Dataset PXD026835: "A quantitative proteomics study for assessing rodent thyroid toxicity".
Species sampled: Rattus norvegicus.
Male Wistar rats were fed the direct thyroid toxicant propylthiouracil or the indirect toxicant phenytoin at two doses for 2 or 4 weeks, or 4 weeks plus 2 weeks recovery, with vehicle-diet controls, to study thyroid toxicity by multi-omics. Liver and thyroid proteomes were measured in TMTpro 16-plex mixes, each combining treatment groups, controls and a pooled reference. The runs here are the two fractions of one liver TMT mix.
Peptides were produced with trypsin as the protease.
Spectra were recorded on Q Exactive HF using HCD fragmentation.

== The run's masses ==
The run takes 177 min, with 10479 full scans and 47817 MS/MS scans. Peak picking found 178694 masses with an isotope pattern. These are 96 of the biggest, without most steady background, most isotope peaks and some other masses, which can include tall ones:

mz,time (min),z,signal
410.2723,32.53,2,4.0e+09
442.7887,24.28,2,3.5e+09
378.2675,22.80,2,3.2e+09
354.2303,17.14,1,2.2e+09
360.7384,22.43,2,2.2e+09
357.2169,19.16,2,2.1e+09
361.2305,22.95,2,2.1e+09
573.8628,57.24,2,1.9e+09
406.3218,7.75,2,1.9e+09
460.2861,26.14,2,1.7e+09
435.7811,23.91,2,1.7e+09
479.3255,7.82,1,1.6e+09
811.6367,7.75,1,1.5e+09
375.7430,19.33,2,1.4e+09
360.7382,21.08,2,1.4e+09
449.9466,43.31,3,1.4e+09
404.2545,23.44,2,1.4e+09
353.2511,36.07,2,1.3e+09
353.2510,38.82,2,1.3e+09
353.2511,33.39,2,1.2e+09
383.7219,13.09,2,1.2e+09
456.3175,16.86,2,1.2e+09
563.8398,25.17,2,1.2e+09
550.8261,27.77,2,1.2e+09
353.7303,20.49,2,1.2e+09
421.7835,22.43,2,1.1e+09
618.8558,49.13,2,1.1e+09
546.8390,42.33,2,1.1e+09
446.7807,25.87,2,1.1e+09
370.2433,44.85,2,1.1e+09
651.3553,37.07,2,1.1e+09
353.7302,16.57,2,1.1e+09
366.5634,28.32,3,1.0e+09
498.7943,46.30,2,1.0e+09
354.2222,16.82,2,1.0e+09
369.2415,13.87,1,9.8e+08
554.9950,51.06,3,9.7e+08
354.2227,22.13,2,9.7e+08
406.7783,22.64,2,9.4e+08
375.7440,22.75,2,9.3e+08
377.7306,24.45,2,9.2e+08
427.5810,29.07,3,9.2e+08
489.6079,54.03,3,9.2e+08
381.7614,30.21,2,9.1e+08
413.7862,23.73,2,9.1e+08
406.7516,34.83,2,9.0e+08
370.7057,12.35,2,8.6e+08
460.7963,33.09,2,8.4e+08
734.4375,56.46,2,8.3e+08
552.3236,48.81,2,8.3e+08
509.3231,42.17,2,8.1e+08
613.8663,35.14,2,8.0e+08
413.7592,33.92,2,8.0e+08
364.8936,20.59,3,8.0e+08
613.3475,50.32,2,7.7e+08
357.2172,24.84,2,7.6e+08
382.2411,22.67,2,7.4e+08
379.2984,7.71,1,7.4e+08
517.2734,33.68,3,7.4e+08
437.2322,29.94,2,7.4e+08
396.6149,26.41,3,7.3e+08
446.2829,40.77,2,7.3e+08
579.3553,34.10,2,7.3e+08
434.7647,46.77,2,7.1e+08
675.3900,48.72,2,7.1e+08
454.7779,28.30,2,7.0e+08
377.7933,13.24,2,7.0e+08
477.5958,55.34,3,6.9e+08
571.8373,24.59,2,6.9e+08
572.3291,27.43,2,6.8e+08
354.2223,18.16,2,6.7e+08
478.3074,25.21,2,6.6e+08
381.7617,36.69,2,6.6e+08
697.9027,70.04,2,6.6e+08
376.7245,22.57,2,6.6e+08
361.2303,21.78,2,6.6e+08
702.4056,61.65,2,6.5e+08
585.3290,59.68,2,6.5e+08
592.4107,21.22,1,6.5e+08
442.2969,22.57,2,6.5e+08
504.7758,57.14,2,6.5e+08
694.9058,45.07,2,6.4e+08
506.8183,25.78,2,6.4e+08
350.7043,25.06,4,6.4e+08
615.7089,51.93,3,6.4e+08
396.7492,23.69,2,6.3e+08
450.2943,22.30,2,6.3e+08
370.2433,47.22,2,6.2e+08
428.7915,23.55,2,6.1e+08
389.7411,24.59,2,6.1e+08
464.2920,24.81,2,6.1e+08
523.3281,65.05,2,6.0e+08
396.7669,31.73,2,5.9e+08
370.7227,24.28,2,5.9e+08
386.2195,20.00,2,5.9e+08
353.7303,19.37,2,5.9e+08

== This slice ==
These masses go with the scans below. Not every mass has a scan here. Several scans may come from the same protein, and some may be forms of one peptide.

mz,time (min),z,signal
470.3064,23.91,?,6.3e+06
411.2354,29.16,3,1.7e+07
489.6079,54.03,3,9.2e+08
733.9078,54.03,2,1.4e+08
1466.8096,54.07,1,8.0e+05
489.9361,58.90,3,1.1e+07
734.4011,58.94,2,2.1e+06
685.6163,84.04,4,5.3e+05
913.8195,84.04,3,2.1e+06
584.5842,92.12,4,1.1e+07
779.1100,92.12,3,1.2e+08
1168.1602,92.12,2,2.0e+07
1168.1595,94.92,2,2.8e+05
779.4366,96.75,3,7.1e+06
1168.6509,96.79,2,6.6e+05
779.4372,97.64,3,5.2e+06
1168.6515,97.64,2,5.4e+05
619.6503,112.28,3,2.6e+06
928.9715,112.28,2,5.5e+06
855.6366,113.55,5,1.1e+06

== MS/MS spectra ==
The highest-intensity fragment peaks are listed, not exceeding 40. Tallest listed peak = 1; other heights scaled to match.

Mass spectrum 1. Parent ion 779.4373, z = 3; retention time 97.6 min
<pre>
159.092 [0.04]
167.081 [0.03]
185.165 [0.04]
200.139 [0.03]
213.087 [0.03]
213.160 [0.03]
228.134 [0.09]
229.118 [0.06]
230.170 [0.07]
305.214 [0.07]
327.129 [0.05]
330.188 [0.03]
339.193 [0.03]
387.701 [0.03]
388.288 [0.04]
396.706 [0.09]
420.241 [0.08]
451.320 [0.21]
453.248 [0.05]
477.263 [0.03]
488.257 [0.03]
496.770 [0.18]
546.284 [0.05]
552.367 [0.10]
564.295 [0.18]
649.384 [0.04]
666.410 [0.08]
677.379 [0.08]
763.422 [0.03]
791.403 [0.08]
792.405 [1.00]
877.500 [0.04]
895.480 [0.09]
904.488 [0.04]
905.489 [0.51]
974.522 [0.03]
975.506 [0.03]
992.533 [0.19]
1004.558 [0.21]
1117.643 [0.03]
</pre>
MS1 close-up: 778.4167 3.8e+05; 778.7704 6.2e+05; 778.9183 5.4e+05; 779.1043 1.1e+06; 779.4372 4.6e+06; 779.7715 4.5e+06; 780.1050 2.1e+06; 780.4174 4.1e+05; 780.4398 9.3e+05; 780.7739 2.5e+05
Assigned peaks:
y1 451.32
y2 552.37
y3 666.41
y5 895.48
y6 992.53
y6++ 496.77
b1 420.24
b2 477.26
b3 564.30
b4 677.38
b5 792.41
b6 905.49
b7 1004.56
b8 1117.64
y3-NH3 649.38
y4-NH3 763.42
y6-H2O 974.52
y6-NH3 975.51
y6-NH3++ 488.26
b3-H2O 546.28
a6 877.50
internal-LV-CO 185.17
internal-IN-CO 200.14
internal-PN(+0.98) 213.09
internal-LV 213.16
internal-IN 228.13
internal-ID 229.12
internal-PN(+0.98)N 327.13
whole tag 305.21
First choice: (+304.21)-DGSIDLVINLPN(+0.98)NNTK(+304.21) - weak, 50%; else (+304.21)-DGSIDLVINLPNN(+0.98)NTK(+304.21) - weak, 45%
Localization is not certain.
Source protein: Carbamoyl-phosphate synthase [ammonia], mitochondrial (Cps1, P07756)

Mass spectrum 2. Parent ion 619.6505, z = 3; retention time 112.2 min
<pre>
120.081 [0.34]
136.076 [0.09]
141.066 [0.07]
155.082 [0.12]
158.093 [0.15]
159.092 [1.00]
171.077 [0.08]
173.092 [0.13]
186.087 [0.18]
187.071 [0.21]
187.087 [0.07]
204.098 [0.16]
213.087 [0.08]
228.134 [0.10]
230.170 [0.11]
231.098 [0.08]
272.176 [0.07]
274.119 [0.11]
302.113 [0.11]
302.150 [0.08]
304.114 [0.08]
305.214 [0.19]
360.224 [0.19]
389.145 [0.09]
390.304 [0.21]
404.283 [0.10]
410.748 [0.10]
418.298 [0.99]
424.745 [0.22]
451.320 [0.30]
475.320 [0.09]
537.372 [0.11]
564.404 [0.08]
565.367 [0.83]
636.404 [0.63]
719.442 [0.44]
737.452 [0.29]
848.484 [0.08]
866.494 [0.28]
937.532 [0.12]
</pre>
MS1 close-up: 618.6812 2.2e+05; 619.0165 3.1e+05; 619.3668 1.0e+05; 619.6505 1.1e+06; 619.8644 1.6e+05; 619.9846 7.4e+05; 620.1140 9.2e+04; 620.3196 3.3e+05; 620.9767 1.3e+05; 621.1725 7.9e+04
Assigned peaks:
y2 204.10
b1 418.30
b2 565.37
b3 636.40
b4 737.45
b5 866.49
b6 937.53
y2-H2O 186.09
y2-NH3 187.07
b4-H2O 719.44
b5-H2O 848.48
a1 390.30
a2 537.37
internal-AT-H2O 155.08
internal-AT 173.09
internal-TE-H2O 213.09
internal-LN 228.13
internal-TE 231.10
internal-DW-CO 274.12
internal-DW 302.11
internal-TSD 304.11
internal-SDW 389.15
imm(F) 120.08
imm(W) 159.09
whole tag 305.21
First choice: (+304.21)-LFATEATSDWLNAN - very strong, 99%
Source protein: Carbamoyl-phosphate synthase [ammonia], mitochondrial (Cps1, P07756)

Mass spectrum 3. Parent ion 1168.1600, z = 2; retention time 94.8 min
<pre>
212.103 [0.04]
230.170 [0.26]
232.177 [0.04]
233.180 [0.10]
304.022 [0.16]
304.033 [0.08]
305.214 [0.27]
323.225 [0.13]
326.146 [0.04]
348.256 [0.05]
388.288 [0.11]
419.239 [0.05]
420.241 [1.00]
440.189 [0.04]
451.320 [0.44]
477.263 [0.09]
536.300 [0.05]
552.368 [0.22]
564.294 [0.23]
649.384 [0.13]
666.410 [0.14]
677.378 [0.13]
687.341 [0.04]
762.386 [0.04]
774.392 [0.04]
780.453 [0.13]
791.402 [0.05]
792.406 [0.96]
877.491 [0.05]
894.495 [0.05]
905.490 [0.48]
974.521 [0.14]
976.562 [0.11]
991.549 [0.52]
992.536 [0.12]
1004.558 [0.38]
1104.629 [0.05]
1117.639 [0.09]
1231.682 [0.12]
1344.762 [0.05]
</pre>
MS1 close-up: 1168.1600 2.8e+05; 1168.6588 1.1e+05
Assigned peaks:
y1 451.32
y2 552.37
y3 666.41
y4 780.45
y5 894.50
y6 991.55
y7 1104.63
b1 420.24
b2 477.26
b3 564.29
b4 677.38
b5 792.41
b6 905.49
b7 1004.56
b8 1117.64
b9 1231.68
b10 1344.76
y3-NH3 649.38
y6-NH3 974.52
b5-H2O 774.39
a3 536.30
a6 877.49
a7 976.56
internal-PN 212.10
internal-PNN 326.15
internal-PNNN 440.19
whole tag 305.21
First choice: (+304.21)-DGSIDLVINLPNNNTK(+304.21) - very strong, 99%
Source protein: Carbamoyl-phosphate synthase [ammonia], mitochondrial (Cps1, P07756)

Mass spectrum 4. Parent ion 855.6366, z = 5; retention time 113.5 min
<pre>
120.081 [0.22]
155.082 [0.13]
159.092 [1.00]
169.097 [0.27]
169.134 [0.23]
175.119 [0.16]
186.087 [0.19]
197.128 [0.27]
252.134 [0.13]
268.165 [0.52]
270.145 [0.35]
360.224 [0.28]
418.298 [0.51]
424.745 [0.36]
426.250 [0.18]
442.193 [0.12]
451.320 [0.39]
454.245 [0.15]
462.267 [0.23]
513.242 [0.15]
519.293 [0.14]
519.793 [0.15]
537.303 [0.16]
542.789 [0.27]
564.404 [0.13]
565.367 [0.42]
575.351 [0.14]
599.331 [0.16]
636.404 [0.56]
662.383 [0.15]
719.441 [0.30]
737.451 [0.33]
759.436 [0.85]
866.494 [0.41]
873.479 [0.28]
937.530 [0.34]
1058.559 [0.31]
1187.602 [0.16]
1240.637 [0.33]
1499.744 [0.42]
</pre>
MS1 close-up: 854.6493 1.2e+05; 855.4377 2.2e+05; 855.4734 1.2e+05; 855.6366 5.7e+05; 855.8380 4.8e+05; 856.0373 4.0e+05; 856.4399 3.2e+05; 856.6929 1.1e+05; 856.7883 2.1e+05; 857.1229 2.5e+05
Assigned peaks:
y1 175.12
y4 462.27
y5 575.35
y6 662.38
y7 759.44
y8 873.48
y10 1058.56
y11 1187.60
y14 1499.74
b1 418.30
b2 565.37
b3 636.40
b4 737.45
b5 866.49
b6 937.53
b9 1240.64
b4-H2O 719.44
internal-PA 169.10
internal-VP-CO 169.13
internal-NA 186.09
internal-VP 197.13
internal-PAT-H2O 252.13
internal-VPA 268.17
internal-PAT 270.15
internal-PSQE 442.19
internal-PVAW 454.25
internal-PATPVA 537.30
imm(F) 120.08
imm(W) 159.09
First choice: (+304.21)-LFATEATSDWLNANNVPATPVAWPSQEGQNPSLSSIR via the M+1 peak - strong, 85%; else something else - very weak, 15%
Source protein: Carbamoyl-phosphate synthase [ammonia], mitochondrial (Cps1, P07756)

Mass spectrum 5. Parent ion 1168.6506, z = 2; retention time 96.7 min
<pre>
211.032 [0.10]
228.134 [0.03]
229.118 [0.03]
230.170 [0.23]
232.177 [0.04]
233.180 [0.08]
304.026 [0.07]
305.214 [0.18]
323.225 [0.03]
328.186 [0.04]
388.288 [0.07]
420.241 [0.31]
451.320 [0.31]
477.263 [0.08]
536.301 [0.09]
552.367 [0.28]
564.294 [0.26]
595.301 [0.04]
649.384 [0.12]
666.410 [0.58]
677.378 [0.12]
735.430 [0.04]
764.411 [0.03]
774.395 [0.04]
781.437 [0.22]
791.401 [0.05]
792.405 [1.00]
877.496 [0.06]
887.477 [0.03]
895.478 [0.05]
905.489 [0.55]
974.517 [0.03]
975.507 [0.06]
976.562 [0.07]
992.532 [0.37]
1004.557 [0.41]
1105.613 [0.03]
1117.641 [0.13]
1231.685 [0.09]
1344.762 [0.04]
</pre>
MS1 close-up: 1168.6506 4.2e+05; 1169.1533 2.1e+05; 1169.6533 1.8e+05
Relative to scan 3, this peptide measures about 0.98 Da heavier. The peaks in common include scan 3's b6, b7, b8, b9, b10, y1, y2 and y3. Moved by the same mass: that scan's y4 to 781.44, y5 to 895.48, y6 to 992.53, y7 to 1105.61.
Assigned peaks:
y1 451.32
y2 552.37
y3 666.41
y4 781.44
y5 895.48
y6 992.53
y7 1105.61
b1 420.24
b2 477.26
b3 564.29
b4 677.38
b5 792.41
b6 905.49
b7 1004.56
b8 1117.64
b9 1231.69
b10 1344.76
y3-NH3 649.38
y4-NH3 764.41
y6-H2O 974.52
y6-NH3 975.51
b5-H2O 774.40
b6-H2O 887.48
a3 536.30
a6 877.50
a7 976.56
internal-IN 228.13
internal-ID 229.12
internal-DLV 328.19
whole tag 305.21
First choice: (+304.21)-DGSIDLVINLPNN(+0.98)NTK(+304.21) - very strong, 98%
Source protein: Carbamoyl-phosphate synthase [ammonia], mitochondrial (Cps1, P07756)

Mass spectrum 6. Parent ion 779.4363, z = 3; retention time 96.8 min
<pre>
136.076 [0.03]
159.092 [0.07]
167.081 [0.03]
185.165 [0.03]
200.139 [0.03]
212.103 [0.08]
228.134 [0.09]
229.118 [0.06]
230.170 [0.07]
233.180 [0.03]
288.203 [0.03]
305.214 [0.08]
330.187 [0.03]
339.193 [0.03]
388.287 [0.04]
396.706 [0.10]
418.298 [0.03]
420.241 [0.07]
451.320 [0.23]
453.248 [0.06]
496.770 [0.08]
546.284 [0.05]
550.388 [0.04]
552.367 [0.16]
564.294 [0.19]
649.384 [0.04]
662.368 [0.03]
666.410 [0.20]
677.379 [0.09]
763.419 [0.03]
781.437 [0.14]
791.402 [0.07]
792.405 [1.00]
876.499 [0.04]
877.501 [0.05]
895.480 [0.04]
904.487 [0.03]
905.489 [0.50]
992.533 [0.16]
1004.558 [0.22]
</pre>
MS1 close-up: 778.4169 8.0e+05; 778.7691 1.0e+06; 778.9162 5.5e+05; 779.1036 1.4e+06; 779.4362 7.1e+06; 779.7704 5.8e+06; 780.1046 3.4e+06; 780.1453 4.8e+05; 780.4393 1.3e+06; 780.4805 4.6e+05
Same neutral mass as scan 5, in a different charge state and at about the same time. The peaks in common include that scan's b6, b7, y1, y2, y3, y4, y5 and y6.
Assigned peaks:
y1 451.32
y2 552.37
y3 666.41
y4 781.44
y5 895.48
y6 992.53
y6++ 496.77
b1 420.24
b3 564.29
b4 677.38
b5 792.41
b6 905.49
b7 1004.56
y3-NH3 649.38
b3-H2O 546.28
internal-IN-CO 200.14
internal-PN 212.10
internal-IN 228.13
internal-ID 229.12
whole tag 305.21
First choice: (+304.21)-DGSIDLVINLPNN(+0.98)NTK(+304.21) - strong, 90%; else (+304.21)-DGSIDLVINLPN(+0.98)NNTK(+304.21) - very weak, 5%
Localization is not certain.
Source protein: Carbamoyl-phosphate synthase [ammonia], mitochondrial (Cps1, P07756)

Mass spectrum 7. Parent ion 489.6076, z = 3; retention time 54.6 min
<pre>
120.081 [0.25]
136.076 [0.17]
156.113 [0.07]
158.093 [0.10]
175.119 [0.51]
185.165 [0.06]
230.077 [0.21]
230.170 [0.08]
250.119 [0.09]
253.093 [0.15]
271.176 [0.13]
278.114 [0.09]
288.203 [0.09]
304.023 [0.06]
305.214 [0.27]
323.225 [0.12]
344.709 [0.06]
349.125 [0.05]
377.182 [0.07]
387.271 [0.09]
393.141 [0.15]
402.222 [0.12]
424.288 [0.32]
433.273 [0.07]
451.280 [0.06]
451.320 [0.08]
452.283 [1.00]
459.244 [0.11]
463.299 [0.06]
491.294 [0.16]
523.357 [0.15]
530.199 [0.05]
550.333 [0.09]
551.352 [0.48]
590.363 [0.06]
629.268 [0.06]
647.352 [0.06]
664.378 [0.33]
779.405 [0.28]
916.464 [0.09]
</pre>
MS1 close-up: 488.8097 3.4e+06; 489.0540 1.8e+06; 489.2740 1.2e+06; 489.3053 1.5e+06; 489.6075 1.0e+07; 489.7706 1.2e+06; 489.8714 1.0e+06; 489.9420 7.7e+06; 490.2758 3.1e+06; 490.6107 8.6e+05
Assigned peaks:
y1 175.12
y2 288.20
y3 387.27
y4 550.33
y5 664.38
y6 779.41
y7 916.46
b1 452.28
b2 551.35
b3++ 344.71
b4++ 402.22
b5++ 459.24
y1-NH3 158.09
y2-NH3 271.18
y5-NH3 647.35
a1 424.29
a2 523.36
internal-DN 230.08
internal-NY-CO 250.12
internal-HD 253.09
internal-NY 278.11
internal-NYV 377.18
internal-DNY 393.14
internal-HDNY 530.20
imm(F) 120.08
imm(Y) 136.08
whole tag 305.21
First choice: (+304.21)-FVHDNYVIR - very strong, 99%
Source protein: Carbamoyl-phosphate synthase [ammonia], mitochondrial (Cps1, P07756)

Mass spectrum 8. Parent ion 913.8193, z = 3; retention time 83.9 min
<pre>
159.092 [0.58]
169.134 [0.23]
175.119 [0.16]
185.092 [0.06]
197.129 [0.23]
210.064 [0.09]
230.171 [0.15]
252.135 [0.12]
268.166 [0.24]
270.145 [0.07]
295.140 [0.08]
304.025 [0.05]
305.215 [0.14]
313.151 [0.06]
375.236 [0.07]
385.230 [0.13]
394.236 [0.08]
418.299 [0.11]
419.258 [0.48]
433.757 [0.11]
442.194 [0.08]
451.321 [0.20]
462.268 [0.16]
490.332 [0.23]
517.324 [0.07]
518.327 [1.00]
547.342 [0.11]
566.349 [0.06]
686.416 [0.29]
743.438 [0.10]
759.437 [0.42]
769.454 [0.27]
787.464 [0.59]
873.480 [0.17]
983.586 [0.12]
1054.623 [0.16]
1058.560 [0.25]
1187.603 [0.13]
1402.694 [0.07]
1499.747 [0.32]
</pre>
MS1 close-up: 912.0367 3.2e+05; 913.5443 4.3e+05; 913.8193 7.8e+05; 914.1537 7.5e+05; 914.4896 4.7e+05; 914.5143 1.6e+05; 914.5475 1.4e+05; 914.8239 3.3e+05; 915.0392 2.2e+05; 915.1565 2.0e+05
Assigned peaks:
y1 175.12
y3 375.24
y4 462.27
y7 759.44
y8 873.48
y10 1058.56
y11 1187.60
y13 1402.69
y14 1499.75
b1 419.26
b2 518.33
b4 686.42
b5 787.46
b7 983.59
b8 1054.62
b5-H2O 769.45
a2 490.33
internal-VP-CO 169.13
internal-PS 185.09
internal-VP 197.13
internal-PAT-H2O 252.14
internal-VPA 268.17
internal-PAT 270.15
internal-PSQ-H2O 295.14
internal-PSQ 313.15
internal-PSQE 442.19
imm(W) 159.09
whole tag 305.22
First choice: (+304.21)-NVPATPVAWPSQEGQNPSLSSIR - very strong, 99%
Source protein: Carbamoyl-phosphate synthase [ammonia], mitochondrial (Cps1, P07756)

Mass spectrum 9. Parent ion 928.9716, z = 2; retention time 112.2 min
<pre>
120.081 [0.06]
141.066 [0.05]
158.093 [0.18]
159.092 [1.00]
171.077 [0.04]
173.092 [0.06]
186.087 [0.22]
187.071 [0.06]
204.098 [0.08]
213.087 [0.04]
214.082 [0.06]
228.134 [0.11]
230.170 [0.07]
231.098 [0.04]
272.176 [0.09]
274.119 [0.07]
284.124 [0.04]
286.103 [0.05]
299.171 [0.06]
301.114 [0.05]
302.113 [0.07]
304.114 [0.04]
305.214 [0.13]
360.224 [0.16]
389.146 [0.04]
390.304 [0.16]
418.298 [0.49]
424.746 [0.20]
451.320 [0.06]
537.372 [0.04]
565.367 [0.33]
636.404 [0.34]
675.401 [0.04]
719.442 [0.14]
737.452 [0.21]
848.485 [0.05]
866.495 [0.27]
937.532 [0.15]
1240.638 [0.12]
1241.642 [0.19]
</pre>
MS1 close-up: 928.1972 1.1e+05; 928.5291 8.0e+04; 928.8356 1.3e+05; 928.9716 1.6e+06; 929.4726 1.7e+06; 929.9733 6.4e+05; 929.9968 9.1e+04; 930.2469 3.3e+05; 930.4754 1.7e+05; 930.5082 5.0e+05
Same neutral mass as scan 2, at another charge and at about the same time. Shared peaks include that scan's b1, b2, b3, b4, b5, b6 and y2.
Assigned peaks:
y2 204.10
b1 418.30
b2 565.37
b3 636.40
b4 737.45
b5 866.50
b6 937.53
b9 1240.64
y2-H2O 186.09
y2-NH3 187.07
y3-NH3 301.11
b4-H2O 719.44
b5-H2O 848.49
a1 390.30
a2 537.37
internal-AT 173.09
internal-TE-H2O 213.09
internal-LN 228.13
internal-TE 231.10
internal-DW-CO 274.12
internal-TSD-H2O 286.10
internal-LNA 299.17
internal-DW 302.11
internal-TSD 304.11
internal-SDW 389.15
imm(F) 120.08
imm(W) 159.09
whole tag 305.21
First choice: (+304.21)-LFATEATSDWLNAN - very strong, 99%
Source protein: Carbamoyl-phosphate synthase [ammonia], mitochondrial (Cps1, P07756)

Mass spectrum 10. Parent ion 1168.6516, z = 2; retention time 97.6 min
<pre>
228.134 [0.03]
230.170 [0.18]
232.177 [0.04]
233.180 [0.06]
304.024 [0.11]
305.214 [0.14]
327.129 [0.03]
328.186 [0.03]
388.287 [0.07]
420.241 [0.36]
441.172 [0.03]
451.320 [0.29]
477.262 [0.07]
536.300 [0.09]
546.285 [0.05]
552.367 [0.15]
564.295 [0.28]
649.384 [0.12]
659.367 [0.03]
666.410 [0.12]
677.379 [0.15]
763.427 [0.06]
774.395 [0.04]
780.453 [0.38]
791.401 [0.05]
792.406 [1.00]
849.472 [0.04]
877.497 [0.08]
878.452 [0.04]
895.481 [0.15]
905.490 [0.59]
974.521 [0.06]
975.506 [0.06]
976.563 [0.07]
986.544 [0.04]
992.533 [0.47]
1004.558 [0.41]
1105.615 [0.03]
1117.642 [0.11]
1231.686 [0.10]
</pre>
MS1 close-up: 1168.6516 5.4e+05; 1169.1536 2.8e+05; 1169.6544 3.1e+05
The same neutral mass as scan 6, in a different charge state. A modification may sit on another residue here, which would move the fragments between the two sites. Recurring here: scan 6's b5, b6, b7, y1, y2, y3, y5 and y6.
Assigned peaks:
y1 451.32
y2 552.37
y3 666.41
y4 780.45
y5 895.48
y6 992.53
y7 1105.62
b1 420.24
b2 477.26
b3 564.30
b4 677.38
b5 792.41
b6 905.49
b7 1004.56
b8 1117.64
b9 1231.69
y3-NH3 649.38
y4-NH3 763.43
y5-NH3 878.45
y6-H2O 974.52
y6-NH3 975.51
b3-H2O 546.29
b4-H2O 659.37
b5-H2O 774.40
b7-H2O 986.54
a3 536.30
a6 877.50
a7 976.56
internal-IN 228.13
internal-PN(+0.98)N 327.13
internal-DLV 328.19
internal-PN(+0.98)NN 441.17
whole tag 305.21
First choice: (+304.21)-DGSIDLVINLPN(+0.98)NNTK(+304.21) - strong, 95%
Source protein: Carbamoyl-phosphate synthase [ammonia], mitochondrial (Cps1, P07756)

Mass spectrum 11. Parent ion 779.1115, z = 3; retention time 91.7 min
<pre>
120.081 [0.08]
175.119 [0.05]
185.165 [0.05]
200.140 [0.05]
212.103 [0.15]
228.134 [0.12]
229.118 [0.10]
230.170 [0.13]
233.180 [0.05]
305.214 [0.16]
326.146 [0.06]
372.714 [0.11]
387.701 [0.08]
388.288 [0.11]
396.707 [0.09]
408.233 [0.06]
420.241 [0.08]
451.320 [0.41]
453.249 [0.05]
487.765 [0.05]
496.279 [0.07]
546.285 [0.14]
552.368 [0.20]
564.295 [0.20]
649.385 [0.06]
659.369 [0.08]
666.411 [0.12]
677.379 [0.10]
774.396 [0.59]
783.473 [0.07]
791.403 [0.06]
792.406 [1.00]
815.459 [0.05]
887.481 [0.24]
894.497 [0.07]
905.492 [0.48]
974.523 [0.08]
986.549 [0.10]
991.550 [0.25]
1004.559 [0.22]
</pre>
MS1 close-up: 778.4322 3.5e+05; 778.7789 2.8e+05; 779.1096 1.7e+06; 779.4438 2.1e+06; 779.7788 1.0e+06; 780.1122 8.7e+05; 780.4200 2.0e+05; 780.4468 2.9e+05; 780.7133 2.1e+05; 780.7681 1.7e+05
The same neutral mass as scan 3, at another charge, but 3 min earlier. The peaks in common include that scan's b5, b6, b7, y1, y2, y3, y5 and y6.
Assigned peaks:
y1 451.32
y2 552.37
y3 666.41
y5 894.50
y6 991.55
y6++ 496.28
b1 420.24
b3 564.30
b4 677.38
b5 792.41
b6 905.49
b7 1004.56
y3-NH3 649.39
y6-NH3 974.52
y6-NH3++ 487.77
b3-H2O 546.29
b4-H2O 659.37
b5-H2O 774.40
b6-H2O 887.48
b7-H2O 986.55
internal-IN-CO 200.14
internal-PN 212.10
internal-IN 228.13
internal-ID 229.12
internal-PNN 326.15
whole tag 305.21
First choice: (+304.21)-DGSIDLVINLPNNNTK(+304.21) - very strong, 99%
Source protein: Carbamoyl-phosphate synthase [ammonia], mitochondrial (Cps1, P07756)

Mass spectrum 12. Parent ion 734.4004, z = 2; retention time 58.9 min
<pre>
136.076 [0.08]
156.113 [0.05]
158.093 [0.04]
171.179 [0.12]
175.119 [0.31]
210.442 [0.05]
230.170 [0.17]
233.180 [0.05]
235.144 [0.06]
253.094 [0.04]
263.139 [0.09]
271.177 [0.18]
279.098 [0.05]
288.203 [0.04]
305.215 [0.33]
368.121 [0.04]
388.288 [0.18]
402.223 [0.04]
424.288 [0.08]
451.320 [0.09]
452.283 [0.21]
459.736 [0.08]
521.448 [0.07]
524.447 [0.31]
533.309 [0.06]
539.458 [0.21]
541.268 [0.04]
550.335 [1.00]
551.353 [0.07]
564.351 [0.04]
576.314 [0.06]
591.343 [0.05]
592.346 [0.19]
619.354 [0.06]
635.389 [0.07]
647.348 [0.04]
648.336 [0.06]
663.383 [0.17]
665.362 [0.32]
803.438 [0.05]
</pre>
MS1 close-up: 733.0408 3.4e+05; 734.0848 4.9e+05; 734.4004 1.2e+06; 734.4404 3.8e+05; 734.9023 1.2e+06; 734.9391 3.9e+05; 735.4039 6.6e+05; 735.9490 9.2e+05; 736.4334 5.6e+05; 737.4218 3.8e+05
Relative to scan 7, this peptide measures about 0.99 Da heavier. The peaks in common include scan 7's b1, b2, b4++, y1, y2 and y4. Shifted by that mass, divided by the ion's charge: that scan's b5++ to 459.74, y5 to 665.36.
Assigned peaks:
y1 175.12
y2 288.20
y4 550.34
y5 665.36
b1 452.28
b2 551.35
b4 803.44
b4++ 402.22
b5++ 459.74
b6++ 541.27
b8++ 647.35
y1-NH3 158.09
y2-NH3 271.18
y4-NH3 533.31
y5-NH3 648.34
a1 424.29
internal-YV-CO 235.14
internal-HD 253.09
internal-YV 263.14
internal-N(+0.98)Y 279.10
internal-HDN(+0.98) 368.12
imm(Y) 136.08
whole tag 305.22
First choice: (+304.21)-FVHDN(+0.98)YVIR - very strong, 99%
Source protein: Carbamoyl-phosphate synthase [ammonia], mitochondrial (Cps1, P07756)

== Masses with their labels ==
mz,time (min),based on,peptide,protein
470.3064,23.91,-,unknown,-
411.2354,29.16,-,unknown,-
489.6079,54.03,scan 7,(+304.21)-FVHDNYVIR,Cps1
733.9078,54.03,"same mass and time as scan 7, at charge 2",(+304.21)-FVHDNYVIR,Cps1
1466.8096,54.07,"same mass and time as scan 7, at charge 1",(+304.21)-FVHDNYVIR,Cps1
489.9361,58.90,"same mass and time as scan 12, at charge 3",(+304.21)-FVHDN(+0.98)YVIR,Cps1
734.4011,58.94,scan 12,(+304.21)-FVHDN(+0.98)YVIR,Cps1
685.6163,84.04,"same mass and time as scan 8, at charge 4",(+304.21)-NVPATPVAWPSQEGQNPSLSSIR,Cps1
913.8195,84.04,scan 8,(+304.21)-NVPATPVAWPSQEGQNPSLSSIR,Cps1
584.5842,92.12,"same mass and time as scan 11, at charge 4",(+304.21)-DGSIDLVINLPNNNTK(+304.21),Cps1
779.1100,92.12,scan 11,(+304.21)-DGSIDLVINLPNNNTK(+304.21),Cps1
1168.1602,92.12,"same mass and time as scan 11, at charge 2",(+304.21)-DGSIDLVINLPNNNTK(+304.21),Cps1
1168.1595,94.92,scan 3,(+304.21)-DGSIDLVINLPNNNTK(+304.21),Cps1
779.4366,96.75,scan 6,(+304.21)-DGSIDLVINLPNN(+0.98)NTK(+304.21) (site uncertain),Cps1
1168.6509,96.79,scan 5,(+304.21)-DGSIDLVINLPNN(+0.98)NTK(+304.21),Cps1
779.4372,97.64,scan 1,(+304.21)-DGSIDLVINLPN(+0.98)NNTK(+304.21) (site uncertain),Cps1
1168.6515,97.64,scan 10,(+304.21)-DGSIDLVINLPN(+0.98)NNTK(+304.21),Cps1
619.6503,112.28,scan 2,(+304.21)-LFATEATSDWLNAN,Cps1
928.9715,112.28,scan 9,(+304.21)-LFATEATSDWLNAN,Cps1
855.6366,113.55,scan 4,(+304.21)-LFATEATSDWLNANNVPATPVAWPSQEGQNPSLSSIR via the M+1 peak,Cps1

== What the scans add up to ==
- Scans 1, 2, 3, 4, 5, 6, 7, 8, 9, 10, 11 and 12: 5 peptides of Carbamoyl-phosphate synthase [ammonia], mitochondrial (Cps1, P07756). These scans cover residues 1388-1424 and 1429-1453 of its 1500 residues.